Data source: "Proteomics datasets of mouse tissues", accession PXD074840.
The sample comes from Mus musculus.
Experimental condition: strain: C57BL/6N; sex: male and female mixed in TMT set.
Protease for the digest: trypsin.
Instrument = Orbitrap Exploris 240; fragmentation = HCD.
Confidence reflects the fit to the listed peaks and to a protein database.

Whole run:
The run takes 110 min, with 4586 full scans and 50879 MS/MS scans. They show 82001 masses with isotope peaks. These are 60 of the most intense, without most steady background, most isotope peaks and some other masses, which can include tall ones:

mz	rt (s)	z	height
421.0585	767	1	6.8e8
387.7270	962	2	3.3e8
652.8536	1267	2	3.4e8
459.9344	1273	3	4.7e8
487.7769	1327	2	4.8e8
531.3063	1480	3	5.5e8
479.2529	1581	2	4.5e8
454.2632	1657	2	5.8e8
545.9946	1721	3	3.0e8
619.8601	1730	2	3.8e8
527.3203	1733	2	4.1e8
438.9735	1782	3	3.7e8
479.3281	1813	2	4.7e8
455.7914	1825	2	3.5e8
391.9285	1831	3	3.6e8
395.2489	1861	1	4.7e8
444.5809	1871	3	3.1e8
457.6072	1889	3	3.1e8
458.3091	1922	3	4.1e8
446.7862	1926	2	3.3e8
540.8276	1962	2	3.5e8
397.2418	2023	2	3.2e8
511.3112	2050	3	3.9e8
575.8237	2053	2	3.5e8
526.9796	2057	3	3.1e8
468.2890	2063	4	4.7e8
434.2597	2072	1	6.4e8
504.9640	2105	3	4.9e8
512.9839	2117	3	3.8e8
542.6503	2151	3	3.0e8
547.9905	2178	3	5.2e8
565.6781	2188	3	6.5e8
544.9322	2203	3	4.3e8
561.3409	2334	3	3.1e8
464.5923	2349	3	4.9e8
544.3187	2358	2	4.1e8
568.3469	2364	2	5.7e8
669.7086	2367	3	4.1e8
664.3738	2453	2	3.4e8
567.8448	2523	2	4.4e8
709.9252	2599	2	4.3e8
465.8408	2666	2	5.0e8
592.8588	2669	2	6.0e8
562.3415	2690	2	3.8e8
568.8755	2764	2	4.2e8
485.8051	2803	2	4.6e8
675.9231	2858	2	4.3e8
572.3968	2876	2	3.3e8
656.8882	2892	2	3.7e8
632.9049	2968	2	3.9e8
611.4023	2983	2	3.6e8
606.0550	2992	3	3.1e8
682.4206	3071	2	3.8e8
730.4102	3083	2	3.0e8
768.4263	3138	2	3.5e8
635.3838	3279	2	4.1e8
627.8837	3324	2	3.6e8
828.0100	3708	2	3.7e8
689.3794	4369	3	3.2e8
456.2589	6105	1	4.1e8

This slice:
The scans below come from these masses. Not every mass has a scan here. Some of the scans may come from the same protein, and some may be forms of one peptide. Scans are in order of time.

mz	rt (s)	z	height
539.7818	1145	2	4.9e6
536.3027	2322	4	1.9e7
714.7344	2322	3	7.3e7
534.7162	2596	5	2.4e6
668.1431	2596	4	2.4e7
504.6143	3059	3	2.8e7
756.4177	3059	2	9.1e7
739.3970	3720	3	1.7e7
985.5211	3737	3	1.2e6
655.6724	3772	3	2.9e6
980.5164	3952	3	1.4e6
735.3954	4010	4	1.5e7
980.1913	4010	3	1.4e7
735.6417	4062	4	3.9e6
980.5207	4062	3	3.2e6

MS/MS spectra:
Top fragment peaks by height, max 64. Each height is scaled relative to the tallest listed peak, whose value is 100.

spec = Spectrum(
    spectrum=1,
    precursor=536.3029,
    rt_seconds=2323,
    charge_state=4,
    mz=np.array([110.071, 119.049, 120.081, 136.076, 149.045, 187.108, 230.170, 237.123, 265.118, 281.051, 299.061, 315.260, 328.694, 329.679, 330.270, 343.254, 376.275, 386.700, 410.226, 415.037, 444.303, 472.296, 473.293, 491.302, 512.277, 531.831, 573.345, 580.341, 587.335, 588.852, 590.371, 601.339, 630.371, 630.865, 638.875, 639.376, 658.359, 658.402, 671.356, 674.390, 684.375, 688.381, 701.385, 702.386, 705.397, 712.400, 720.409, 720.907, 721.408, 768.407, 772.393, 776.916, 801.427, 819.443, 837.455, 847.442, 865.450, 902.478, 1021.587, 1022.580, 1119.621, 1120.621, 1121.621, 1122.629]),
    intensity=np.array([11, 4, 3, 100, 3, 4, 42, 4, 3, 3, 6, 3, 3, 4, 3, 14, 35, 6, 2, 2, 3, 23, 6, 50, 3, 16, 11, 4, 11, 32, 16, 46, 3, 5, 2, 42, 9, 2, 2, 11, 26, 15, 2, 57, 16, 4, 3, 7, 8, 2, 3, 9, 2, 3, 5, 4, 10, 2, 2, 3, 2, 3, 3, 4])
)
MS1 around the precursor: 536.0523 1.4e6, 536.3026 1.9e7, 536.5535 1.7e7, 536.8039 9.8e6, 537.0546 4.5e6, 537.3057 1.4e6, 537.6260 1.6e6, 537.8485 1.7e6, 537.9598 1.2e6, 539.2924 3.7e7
What it could be:
1. (+229.16)-LEETYTNK(+229.16)DVDK(+229.16) (prob. 99%)
Peak labels:
immonium Y	136.08
intact tag	230.17
int(TY-CO)	237.12
int(TY)	265.12
a1	315.26
b1	343.25
y1	376.28
a2	444.30
b2	472.30
y2-H2O	473.29
y2	491.30
y5++	531.83
a3	573.35
y6-NH3++	580.34
int(NK(+229.16)D)	587.34
y6++	588.85
y3	590.37
b3	601.34
y7-H2O++	630.37
y7-NH3++	630.87
y7++	639.38
a4	674.39
b4-H2O	684.38
int(TNK(+229.16)D)	688.38
b4	702.39
y4	705.40
y8-NH3++	712.40
y8++	720.91
y8++ isotope	721.41
b9-NH3++	768.41
b9++	776.92
a5	837.46
b5-H2O	847.44
b5	865.45

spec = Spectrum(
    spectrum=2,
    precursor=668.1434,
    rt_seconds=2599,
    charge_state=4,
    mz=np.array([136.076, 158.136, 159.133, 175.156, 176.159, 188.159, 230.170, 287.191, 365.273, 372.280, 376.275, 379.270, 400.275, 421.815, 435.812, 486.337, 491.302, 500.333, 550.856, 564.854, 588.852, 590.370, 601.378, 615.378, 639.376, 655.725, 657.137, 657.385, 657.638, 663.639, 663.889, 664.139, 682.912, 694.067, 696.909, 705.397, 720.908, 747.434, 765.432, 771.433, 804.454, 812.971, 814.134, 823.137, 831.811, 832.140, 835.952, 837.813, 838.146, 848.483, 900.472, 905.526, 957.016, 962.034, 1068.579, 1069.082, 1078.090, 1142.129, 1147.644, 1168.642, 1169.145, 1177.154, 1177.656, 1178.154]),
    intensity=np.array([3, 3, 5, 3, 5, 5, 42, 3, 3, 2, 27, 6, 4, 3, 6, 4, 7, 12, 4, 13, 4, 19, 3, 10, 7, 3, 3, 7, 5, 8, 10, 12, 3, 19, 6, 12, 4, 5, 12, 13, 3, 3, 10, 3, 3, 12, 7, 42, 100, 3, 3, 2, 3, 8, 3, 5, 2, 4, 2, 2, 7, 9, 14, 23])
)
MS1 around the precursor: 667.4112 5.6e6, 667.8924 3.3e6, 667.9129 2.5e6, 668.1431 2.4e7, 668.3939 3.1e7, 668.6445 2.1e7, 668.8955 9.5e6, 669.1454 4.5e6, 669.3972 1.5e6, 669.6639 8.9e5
Against scan 1, the neutral mass is about 527.36 Da heavier. The peaks in common include that scan's y1, y2, y3, y4, y6++, y7++ and y8++.
What it could be:
1. (+229.16)-GLK(+229.16)LEETYTNK(+229.16)DVDK(+229.16) (prob. 99%)
Peak labels:
immonium Y	136.08
intact tag	230.17
b1	287.19
a2	372.28
y1	376.28
b3++	379.27
b2	400.28
b4++	435.81
y2	491.30
b5++	500.33
b6++	564.85
y6++	588.85
y3	590.37
b7++	615.38
y7++	639.38
b11+++	655.73
precursor-H2O++++	663.64
precursor-NH3++++	663.89
precursor-NH3++++ isotope	664.14
b12+++	694.07
b8++	696.91
y4	705.40
y8++	720.91
b9++	747.43
b14+++	765.43
y9++	771.43
b10++	804.45
y10++	835.95
y11++	900.47
y12++	957.02
b14++	1147.64

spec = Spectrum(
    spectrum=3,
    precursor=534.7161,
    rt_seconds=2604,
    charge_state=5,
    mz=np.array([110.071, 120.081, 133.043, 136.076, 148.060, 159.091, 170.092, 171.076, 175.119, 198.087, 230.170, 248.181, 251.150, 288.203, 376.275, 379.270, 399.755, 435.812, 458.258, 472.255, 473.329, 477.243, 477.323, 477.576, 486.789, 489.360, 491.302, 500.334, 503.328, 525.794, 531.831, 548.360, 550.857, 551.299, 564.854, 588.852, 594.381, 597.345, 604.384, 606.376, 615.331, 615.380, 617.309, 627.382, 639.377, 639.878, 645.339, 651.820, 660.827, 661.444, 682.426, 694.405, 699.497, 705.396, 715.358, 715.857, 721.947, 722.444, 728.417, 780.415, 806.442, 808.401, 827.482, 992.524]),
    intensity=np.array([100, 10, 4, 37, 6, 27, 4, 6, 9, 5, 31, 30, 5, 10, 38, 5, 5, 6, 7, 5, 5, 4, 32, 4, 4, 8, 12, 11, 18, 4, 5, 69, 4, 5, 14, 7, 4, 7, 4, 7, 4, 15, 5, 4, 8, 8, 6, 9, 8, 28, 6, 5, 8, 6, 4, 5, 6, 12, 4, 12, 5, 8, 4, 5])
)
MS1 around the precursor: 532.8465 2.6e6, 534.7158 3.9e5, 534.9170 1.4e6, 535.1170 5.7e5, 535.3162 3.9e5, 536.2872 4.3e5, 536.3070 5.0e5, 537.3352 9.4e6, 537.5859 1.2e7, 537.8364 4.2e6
The same neutral mass as scan 2, at another charge and at about the same time. Recurring here: scan 2's b5++, b6++, b7++, y1, y2, y4, y6++ and y7++.
What it could be:
1. (+229.16)-GLK(+229.16)LEETYTNK(+229.16)DVDK(+229.16) (prob. 99%)
Peak labels:
immonium Y	136.08
intact tag	230.17
y1	376.28
b3++	379.27
b4++	435.81
y2	491.30
b5++	500.33
y5++	531.83
b6++	564.85
y6++	588.85
b7-H2O++	606.38
b7++	615.38
y7++	639.38
y7++ isotope	639.88
y4	705.40

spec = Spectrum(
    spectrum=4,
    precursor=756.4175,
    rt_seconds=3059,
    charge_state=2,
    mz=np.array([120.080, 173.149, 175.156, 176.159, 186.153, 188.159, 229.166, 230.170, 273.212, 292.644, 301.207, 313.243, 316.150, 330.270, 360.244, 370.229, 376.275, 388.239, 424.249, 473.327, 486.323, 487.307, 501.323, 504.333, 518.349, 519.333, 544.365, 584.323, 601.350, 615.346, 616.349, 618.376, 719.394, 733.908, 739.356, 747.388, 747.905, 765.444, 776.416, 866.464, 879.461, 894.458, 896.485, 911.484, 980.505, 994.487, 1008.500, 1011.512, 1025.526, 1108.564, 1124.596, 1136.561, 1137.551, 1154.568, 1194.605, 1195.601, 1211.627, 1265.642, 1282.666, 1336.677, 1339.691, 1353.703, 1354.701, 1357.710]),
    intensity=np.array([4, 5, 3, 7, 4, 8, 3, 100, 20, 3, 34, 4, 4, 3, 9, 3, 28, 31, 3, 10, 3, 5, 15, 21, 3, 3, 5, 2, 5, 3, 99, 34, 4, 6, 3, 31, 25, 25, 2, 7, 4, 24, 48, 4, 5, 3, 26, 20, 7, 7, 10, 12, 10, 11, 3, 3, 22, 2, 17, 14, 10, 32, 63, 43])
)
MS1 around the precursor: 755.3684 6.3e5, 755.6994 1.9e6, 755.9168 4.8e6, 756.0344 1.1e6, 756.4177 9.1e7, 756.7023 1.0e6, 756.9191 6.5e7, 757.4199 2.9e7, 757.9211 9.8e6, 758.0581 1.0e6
What it could be:
1. (+229.16)-ASLDMFNQK(+229.16) (prob. 99%)
Peak labels:
immonium F	120.08
intact tag	230.17
a1	273.21
b1	301.21
int(SLD)	316.15
a2	360.24
b2-H2O	370.23
y1	376.28
b2	388.24
a3	473.33
y2-H2O	486.32
y2-NH3	487.31
b3	501.32
y2	504.33
y3-NH3	601.35
b4	616.35
y3	618.38
a5	719.39
b5	747.39
precursor-NH3++	747.91
y4	765.44
a6	866.46
y5-NH3	879.46
b6	894.46
y5	896.49
a7	980.51
y6-NH3	994.49
b7	1008.50
y6	1011.51
a8	1108.56
y7	1124.60
b8	1136.56
y8-NH3	1194.61
y8-NH3 isotope	1195.60
y8	1211.63

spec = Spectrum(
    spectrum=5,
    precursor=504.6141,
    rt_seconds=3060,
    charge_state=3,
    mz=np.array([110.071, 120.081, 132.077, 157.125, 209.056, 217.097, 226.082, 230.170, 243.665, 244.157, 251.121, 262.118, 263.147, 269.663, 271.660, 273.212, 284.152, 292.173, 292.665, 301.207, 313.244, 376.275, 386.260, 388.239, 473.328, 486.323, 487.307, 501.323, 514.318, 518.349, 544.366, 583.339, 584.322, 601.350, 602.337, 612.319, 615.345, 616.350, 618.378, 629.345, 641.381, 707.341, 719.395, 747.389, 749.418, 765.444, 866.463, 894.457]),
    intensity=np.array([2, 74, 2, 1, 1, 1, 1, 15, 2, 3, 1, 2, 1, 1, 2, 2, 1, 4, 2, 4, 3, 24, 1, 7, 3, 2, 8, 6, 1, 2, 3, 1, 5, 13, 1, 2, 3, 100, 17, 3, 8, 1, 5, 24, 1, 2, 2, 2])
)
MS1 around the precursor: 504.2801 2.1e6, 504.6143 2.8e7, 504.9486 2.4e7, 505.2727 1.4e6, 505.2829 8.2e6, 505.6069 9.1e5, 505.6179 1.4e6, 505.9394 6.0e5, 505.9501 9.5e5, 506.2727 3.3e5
The same neutral mass as scan 4, at another charge and at about the same time. Recurring here: that scan's b2, b3, b4, b5, b6, y1, y3 and y4.
What it could be:
1. (+229.16)-ASLDMFNQK(+229.16) (prob. 99%)
Peak labels:
immonium F	120.08
intact tag	230.17
y2-NH3++	244.16
int(FN)	262.12
a1	273.21
b1	301.21
y1	376.28
b2	388.24
a3	473.33
y2-H2O	486.32
y2-NH3	487.31
b3	501.32
y3-NH3	601.35
b4	616.35
y3	618.38
a5	719.40
b5	747.39
y4	765.44
a6	866.46
b6	894.46

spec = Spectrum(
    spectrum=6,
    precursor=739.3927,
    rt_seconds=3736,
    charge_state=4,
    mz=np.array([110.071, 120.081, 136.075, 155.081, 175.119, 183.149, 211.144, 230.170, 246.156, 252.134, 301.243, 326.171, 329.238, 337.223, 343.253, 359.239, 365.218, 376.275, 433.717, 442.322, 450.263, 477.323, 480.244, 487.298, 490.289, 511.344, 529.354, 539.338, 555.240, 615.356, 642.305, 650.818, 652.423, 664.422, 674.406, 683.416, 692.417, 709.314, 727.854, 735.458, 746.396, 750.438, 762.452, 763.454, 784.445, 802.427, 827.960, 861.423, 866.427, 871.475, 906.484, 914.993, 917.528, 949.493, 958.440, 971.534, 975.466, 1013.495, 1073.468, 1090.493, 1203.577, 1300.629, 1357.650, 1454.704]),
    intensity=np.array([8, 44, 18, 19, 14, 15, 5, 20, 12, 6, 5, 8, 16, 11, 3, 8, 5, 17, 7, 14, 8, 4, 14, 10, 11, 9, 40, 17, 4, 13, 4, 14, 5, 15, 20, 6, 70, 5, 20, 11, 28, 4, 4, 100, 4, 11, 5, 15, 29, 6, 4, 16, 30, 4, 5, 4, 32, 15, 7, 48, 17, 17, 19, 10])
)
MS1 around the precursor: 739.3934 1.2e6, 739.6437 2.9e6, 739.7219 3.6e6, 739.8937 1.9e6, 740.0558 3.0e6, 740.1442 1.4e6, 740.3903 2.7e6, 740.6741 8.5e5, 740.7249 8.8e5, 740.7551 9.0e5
What it could be:
1. (+229.16)-LM(+15.99)FNDFLSSSSDK(+229.16)QNNLYK(+229.16) (prob. 99%)
Peak labels:
immonium F	120.08
immonium Y	136.08
intact tag	230.17
b1	343.25
y1	376.28
b2	490.29
y2	539.34
y3	652.42
y7++	683.42
y9++	784.45
b5-CH4SO	802.43
y10++	827.96
b5	866.43
y11++	871.48
y12-NH3++	906.48
y12++	914.99
b6-CH4SO	949.49
y13++	971.53
b6	1013.50
Further peaks fit a co-eluting peptide: (+229.16)-VLSYAPGPLDNDMQQLAR (3+), giving y1 175.12, y2 246.16, y3 359.24, b2 442.32, y4 487.30, b3 529.35, y5 615.36, b4 692.42, y6 746.40, b5 763.45, y7 861.42, b7 917.53, y8 975.47, y9 1090.49, y10 1203.58, y11 1300.63, y12 1357.65, y13 1454.70

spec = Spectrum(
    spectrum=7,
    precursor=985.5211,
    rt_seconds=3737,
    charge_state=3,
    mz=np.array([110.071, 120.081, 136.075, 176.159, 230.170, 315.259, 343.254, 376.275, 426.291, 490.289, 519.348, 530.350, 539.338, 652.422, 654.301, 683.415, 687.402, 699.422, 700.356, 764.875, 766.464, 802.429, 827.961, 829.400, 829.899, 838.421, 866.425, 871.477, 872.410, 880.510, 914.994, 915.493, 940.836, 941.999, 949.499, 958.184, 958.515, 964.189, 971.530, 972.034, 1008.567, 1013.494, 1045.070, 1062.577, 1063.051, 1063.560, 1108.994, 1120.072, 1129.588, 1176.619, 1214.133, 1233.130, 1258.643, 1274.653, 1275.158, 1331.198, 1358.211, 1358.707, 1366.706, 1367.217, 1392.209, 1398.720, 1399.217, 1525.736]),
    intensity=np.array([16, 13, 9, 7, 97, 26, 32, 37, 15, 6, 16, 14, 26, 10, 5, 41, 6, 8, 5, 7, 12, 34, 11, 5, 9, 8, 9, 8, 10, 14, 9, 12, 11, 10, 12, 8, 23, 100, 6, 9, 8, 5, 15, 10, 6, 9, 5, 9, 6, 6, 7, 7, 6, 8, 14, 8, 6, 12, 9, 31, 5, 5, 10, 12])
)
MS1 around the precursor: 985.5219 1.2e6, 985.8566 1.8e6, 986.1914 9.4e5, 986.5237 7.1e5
The same neutral mass as scan 6, at another charge and at about the same time. Recurring here: scan 6's y1, y2, y3, y7++, y10++, y11++, y12++ and y13++.
What it could be:
1. (+229.16)-LM(+15.99)FNDFLSSSSDK(+229.16)QNNLYK(+229.16) (prob. 99%)
Peak labels:
immonium F	120.08
immonium Y	136.08
intact tag	230.17
a1	315.26
b1	343.25
y1	376.28
b2-CH4SO	426.29
b2	490.29
y2	539.34
y3	652.42
y7++	683.42
b4-CH4SO	687.40
y4	766.46
b5-CH4SO	802.43
y10++	827.96
b5	866.43
y11++	871.48
y5	880.51
y12++	914.99
y12++ isotope	915.49
b6-CH4SO	949.50
precursor-CH4SO+++	964.19
y13++	971.53
y13++ isotope	972.03
y6	1008.57
b6	1013.49
y14++	1045.07
b7-CH4SO	1062.58
y17++	1233.13
b12-CH4SO	1525.74

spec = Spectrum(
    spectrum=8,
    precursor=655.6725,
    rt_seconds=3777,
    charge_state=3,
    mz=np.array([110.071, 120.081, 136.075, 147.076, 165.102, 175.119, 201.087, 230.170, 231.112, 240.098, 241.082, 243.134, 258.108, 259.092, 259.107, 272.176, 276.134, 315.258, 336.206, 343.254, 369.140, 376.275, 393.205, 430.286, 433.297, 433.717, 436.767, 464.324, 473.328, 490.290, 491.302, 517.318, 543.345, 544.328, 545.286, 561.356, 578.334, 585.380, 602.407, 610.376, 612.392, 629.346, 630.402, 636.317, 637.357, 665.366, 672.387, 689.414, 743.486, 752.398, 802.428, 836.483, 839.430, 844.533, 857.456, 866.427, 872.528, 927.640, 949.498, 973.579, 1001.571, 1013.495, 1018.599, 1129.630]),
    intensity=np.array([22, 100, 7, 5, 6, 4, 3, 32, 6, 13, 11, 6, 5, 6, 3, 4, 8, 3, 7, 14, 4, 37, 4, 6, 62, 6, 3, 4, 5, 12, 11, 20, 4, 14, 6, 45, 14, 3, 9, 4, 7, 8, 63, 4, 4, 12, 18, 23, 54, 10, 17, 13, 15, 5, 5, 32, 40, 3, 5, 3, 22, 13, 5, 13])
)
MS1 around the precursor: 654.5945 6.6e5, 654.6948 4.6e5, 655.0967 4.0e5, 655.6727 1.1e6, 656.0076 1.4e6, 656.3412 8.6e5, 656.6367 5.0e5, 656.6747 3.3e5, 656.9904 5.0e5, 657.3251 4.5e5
Against scan 7, this peptide measures about 989.55 Da lighter. The peaks in common include that scan's b1, b2, b5, b6 and y1.
What it could be:
1. (+229.16)-LM(+15.99)FNDFLSSSSDK(+229.16) (prob. 99%)
Peak labels:
immonium F	120.08
intact tag	230.17
a1	315.26
b1	343.25
y1	376.28
b2	490.29
y2	491.30
y3	578.33
b3	637.36
y4	665.37
y5	752.40
b5-CH4SO	802.43
y6	839.43
b5	866.43
b6-CH4SO	949.50
b6	1013.50
Further peaks fit a co-eluting peptide: (+229.16)-ISSLLEEQFQQGK(+229.16) (3+), giving b2 430.29, y2 433.30, b3 517.32, y3 561.36, b4 630.40, y4 689.41, b5 743.49, y5 836.48, b6 872.53, b7 1001.57, b8 1129.63

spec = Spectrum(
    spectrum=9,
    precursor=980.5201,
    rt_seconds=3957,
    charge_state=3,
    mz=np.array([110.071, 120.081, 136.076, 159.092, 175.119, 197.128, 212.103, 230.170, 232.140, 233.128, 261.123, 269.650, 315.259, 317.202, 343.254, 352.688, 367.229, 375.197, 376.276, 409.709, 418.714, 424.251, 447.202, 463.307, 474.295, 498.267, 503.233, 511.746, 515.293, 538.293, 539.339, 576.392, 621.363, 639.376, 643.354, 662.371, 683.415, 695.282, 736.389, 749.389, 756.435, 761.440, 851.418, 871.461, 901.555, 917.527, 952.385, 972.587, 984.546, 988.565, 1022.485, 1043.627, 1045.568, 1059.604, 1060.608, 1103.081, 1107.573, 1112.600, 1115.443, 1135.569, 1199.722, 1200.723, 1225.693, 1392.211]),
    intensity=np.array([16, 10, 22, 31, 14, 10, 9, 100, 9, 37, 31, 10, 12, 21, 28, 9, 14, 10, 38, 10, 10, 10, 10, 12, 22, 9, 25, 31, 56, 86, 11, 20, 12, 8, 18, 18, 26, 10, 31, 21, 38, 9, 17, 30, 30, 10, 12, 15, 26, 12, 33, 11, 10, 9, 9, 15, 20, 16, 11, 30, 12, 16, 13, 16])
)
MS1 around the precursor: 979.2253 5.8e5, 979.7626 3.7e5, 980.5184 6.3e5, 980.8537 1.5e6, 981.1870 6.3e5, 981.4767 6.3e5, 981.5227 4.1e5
Against scan 7, the neutral mass is about 15.00 Da lighter. Recurring here: that scan's b1, y1, y2 and y7++. Moved by the same mass: that scan's b5 to 851.42.
What it could be:
1. (+229.16)-LMFN(+0.98)DFLSSSSDK(+229.16)QNNLYK(+229.16) (prob. 99%)
Peak labels:
immonium F	120.08
immonium Y	136.08
intact tag	230.17
a1	315.26
b1	343.25
y1	376.28
b2	474.30
y2	539.34
b3	621.36
y7++	683.42
b4	736.39
b5	851.42
b16-H2O++	1135.57

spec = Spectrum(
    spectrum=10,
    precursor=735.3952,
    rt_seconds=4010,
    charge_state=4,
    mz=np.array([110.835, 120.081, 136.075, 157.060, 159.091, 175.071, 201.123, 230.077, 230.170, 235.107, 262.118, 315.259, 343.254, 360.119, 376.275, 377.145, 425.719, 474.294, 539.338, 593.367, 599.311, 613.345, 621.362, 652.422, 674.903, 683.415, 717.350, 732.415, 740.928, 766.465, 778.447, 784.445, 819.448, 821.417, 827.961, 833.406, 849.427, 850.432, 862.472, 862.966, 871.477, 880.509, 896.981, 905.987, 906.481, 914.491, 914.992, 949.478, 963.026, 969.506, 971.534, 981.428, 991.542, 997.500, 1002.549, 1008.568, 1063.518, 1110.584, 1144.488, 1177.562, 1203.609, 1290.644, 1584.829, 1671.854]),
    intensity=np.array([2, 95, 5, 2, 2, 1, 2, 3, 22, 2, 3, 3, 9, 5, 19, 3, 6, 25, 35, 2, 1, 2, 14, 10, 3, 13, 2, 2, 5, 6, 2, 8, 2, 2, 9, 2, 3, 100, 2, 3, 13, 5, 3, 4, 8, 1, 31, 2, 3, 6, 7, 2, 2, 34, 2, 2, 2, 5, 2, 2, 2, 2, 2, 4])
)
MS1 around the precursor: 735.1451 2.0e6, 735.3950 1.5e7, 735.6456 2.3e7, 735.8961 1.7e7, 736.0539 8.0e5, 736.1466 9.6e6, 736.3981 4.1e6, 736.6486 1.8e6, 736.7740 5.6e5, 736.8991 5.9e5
Against scan 9, this peptide measures about 0.99 Da lighter. Shared peaks include that scan's b1, b2, b3, y1, y2 and y7++. Shifted by that mass: that scan's b5 to 850.43.
What it could be:
1. (+229.16)-LMFNDFLSSSSDK(+229.16)QNNLYK(+229.16) (prob. 99%)
Peak labels:
immonium F	120.08
immonium Y	136.08
int(SS-H2O)	157.06
int(SS)	175.07
int(LS)	201.12
int(ND)	230.08
intact tag	230.17
int(FN)	262.12
a1	315.26
b1	343.25
y1	376.28
int(FND)	377.15
b2	474.29
y2	539.34
a3	593.37
b3	621.36
y3	652.42
y7-NH3++	674.90
y7++	683.42
y8-NH3++	732.42
y8++	740.93
y4	766.47
y9++	784.45
y10-NH3++	819.45
y10++	827.96
b5-NH3	833.41
b5	850.43
y11-H2O++	862.47
y11-NH3++	862.97
y11++	871.48
y5	880.51
y12-H2O++	905.99
y12-NH3++	906.48
y12++	914.99
y13-NH3++	963.03
a6	969.51
y13++	971.53
y6-NH3	991.54
b6	997.50
y6	1008.57
b7	1110.58

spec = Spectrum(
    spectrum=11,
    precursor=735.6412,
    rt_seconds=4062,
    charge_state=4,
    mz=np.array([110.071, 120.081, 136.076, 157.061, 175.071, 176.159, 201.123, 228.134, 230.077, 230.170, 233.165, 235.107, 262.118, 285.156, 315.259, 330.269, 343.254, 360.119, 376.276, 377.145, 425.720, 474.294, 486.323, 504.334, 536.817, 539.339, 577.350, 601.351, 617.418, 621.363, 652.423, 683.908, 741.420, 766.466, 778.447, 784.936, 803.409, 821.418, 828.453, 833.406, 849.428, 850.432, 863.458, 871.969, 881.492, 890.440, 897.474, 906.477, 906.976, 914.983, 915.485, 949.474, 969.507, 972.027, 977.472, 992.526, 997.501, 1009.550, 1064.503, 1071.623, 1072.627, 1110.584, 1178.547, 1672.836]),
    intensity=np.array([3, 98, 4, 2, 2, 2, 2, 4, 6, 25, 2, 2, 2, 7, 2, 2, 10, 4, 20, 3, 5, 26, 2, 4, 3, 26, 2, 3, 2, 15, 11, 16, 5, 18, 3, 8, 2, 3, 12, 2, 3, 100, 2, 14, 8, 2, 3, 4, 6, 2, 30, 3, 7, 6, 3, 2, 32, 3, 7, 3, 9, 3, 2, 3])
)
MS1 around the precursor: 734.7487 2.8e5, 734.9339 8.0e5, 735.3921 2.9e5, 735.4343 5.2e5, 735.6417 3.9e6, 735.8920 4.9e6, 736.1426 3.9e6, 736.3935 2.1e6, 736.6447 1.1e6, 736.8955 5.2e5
Same neutral mass as scan 9, in a different charge state, but 2 min later. A modification may sit on another residue here, which would move the fragments between the two sites. Shared peaks include scan 9's b1, b2, b3, y1 and y2.
What it could be:
1. (+229.16)-LMFNDFLSSSSDK(+229.16)QN(+0.98)NLYK(+229.16) (prob. 95%)
Peak labels:
immonium F	120.08
immonium Y	136.08
int(SS-H2O)	157.06
int(SS)	175.07
int(LS)	201.12
int(NL)	228.13
int(ND)	230.08
intact tag	230.17
int(FN)	262.12
a1	315.26
b1	343.25
y1	376.28
int(FND)	377.15
b2	474.29
int(K(+229.16)Q)	486.32
y2	539.34
int(DK(+229.16)Q)	601.35
b3	621.36
y3	652.42
y7++	683.91
y8++	741.42
y4	766.47
y9++	784.94
y10++	828.45
b5-NH3	833.41
b5	850.43
y11-NH3++	863.46
y11++	871.97
y5	881.49
y12-H2O++	906.48
y12-NH3++	906.98
y12++	915.49
a6	969.51
y13++	972.03
y6-NH3	992.53
b6	997.50
y6	1009.55
b7	1110.58

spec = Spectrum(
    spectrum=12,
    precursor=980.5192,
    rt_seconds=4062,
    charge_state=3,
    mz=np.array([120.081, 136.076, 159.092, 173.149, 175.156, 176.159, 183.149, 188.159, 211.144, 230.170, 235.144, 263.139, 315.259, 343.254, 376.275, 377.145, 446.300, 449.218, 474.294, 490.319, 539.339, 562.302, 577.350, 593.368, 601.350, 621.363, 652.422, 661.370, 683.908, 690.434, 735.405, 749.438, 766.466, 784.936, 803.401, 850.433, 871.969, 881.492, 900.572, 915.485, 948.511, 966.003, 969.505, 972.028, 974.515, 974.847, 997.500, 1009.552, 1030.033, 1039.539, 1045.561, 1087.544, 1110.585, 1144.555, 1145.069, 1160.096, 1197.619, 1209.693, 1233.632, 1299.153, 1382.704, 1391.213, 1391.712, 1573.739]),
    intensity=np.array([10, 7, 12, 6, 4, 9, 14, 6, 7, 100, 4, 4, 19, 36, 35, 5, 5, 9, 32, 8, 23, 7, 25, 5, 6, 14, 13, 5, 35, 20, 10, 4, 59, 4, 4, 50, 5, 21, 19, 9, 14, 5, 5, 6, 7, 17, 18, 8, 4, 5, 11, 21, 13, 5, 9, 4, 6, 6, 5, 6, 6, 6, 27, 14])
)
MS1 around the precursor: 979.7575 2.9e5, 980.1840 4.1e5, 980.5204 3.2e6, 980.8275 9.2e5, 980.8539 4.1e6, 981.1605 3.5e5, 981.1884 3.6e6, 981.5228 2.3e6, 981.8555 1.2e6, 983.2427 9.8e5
The same neutral mass as scan 11, at another charge and at about the same time. Recurring here: scan 11's y4, y5, y6, y7++, y9++, y11++, y12++ and y13++.
What it could be:
1. (+229.16)-LMFNDFLSSSSDK(+229.16)QN(+0.98)NLYK(+229.16) (prob. 99%)
Peak labels:
immonium F	120.08
immonium Y	136.08
intact tag	230.17
a1	315.26
b1	343.25
y1	376.28
int(FND)	377.15
a2	446.30
b2	474.29
y2	539.34
a3	593.37
int(DK(+229.16)Q)	601.35
b3	621.36
y3	652.42
y7++	683.91
b4	735.41
y4-NH3	749.44
y4	766.47
y9++	784.94
b5	850.43
y11++	871.97
y5	881.49
y12++	915.49
b13++	966.00
a6	969.51
y13++	972.03
precursor-H2O+++	974.52
precursor-NH3+++	974.85
b6	997.50
y6	1009.55
b14++	1030.03
y14++	1045.56
b15++	1087.54
b7	1110.59
y16++	1160.10
b8	1197.62
y17++	1233.63
y18++	1299.15
b12	1573.74

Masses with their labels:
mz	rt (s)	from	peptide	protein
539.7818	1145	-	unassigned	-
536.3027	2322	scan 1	(+229.16)-LEETYTNK(+229.16)DVDK(+229.16)	Hmgcs2
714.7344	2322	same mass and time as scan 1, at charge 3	(+229.16)-LEETYTNK(+229.16)DVDK(+229.16)	Hmgcs2
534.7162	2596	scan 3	(+229.16)-GLK(+229.16)LEETYTNK(+229.16)DVDK(+229.16)	Hmgcs2
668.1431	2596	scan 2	(+229.16)-GLK(+229.16)LEETYTNK(+229.16)DVDK(+229.16)	Hmgcs2
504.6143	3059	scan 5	(+229.16)-ASLDMFNQK(+229.16)	Hmgcs2
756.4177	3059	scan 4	(+229.16)-ASLDMFNQK(+229.16)	Hmgcs2
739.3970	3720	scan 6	(+229.16)-LM(+15.99)FNDFLSSSSDK(+229.16)QNNLYK(+229.16)	Hmgcs2
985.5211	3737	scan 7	(+229.16)-LM(+15.99)FNDFLSSSSDK(+229.16)QNNLYK(+229.16)	Hmgcs2
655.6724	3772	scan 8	(+229.16)-LM(+15.99)FNDFLSSSSDK(+229.16)	Hmgcs2
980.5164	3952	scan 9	(+229.16)-LMFN(+0.98)DFLSSSSDK(+229.16)QNNLYK(+229.16)	Hmgcs2
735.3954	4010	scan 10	(+229.16)-LMFNDFLSSSSDK(+229.16)QNNLYK(+229.16)	Hmgcs2
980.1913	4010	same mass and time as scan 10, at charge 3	(+229.16)-LMFNDFLSSSSDK(+229.16)QNNLYK(+229.16)	Hmgcs2
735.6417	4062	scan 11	(+229.16)-LMFNDFLSSSSDK(+229.16)QN(+0.98)NLYK(+229.16)	Hmgcs2
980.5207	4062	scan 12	(+229.16)-LMFNDFLSSSSDK(+229.16)QN(+0.98)NLYK(+229.16)	Hmgcs2

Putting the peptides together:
- Scans 1, 2, 3, 4, 5, 6, 7, 8, 9, 10, 11 and 12: 5 peptides of Hydroxymethylglutaryl-CoA synthase, mitochondrial (Hmgcs2, P54869). These scans cover residues 315-333, 340-354 and 359-367 of its 508 residues.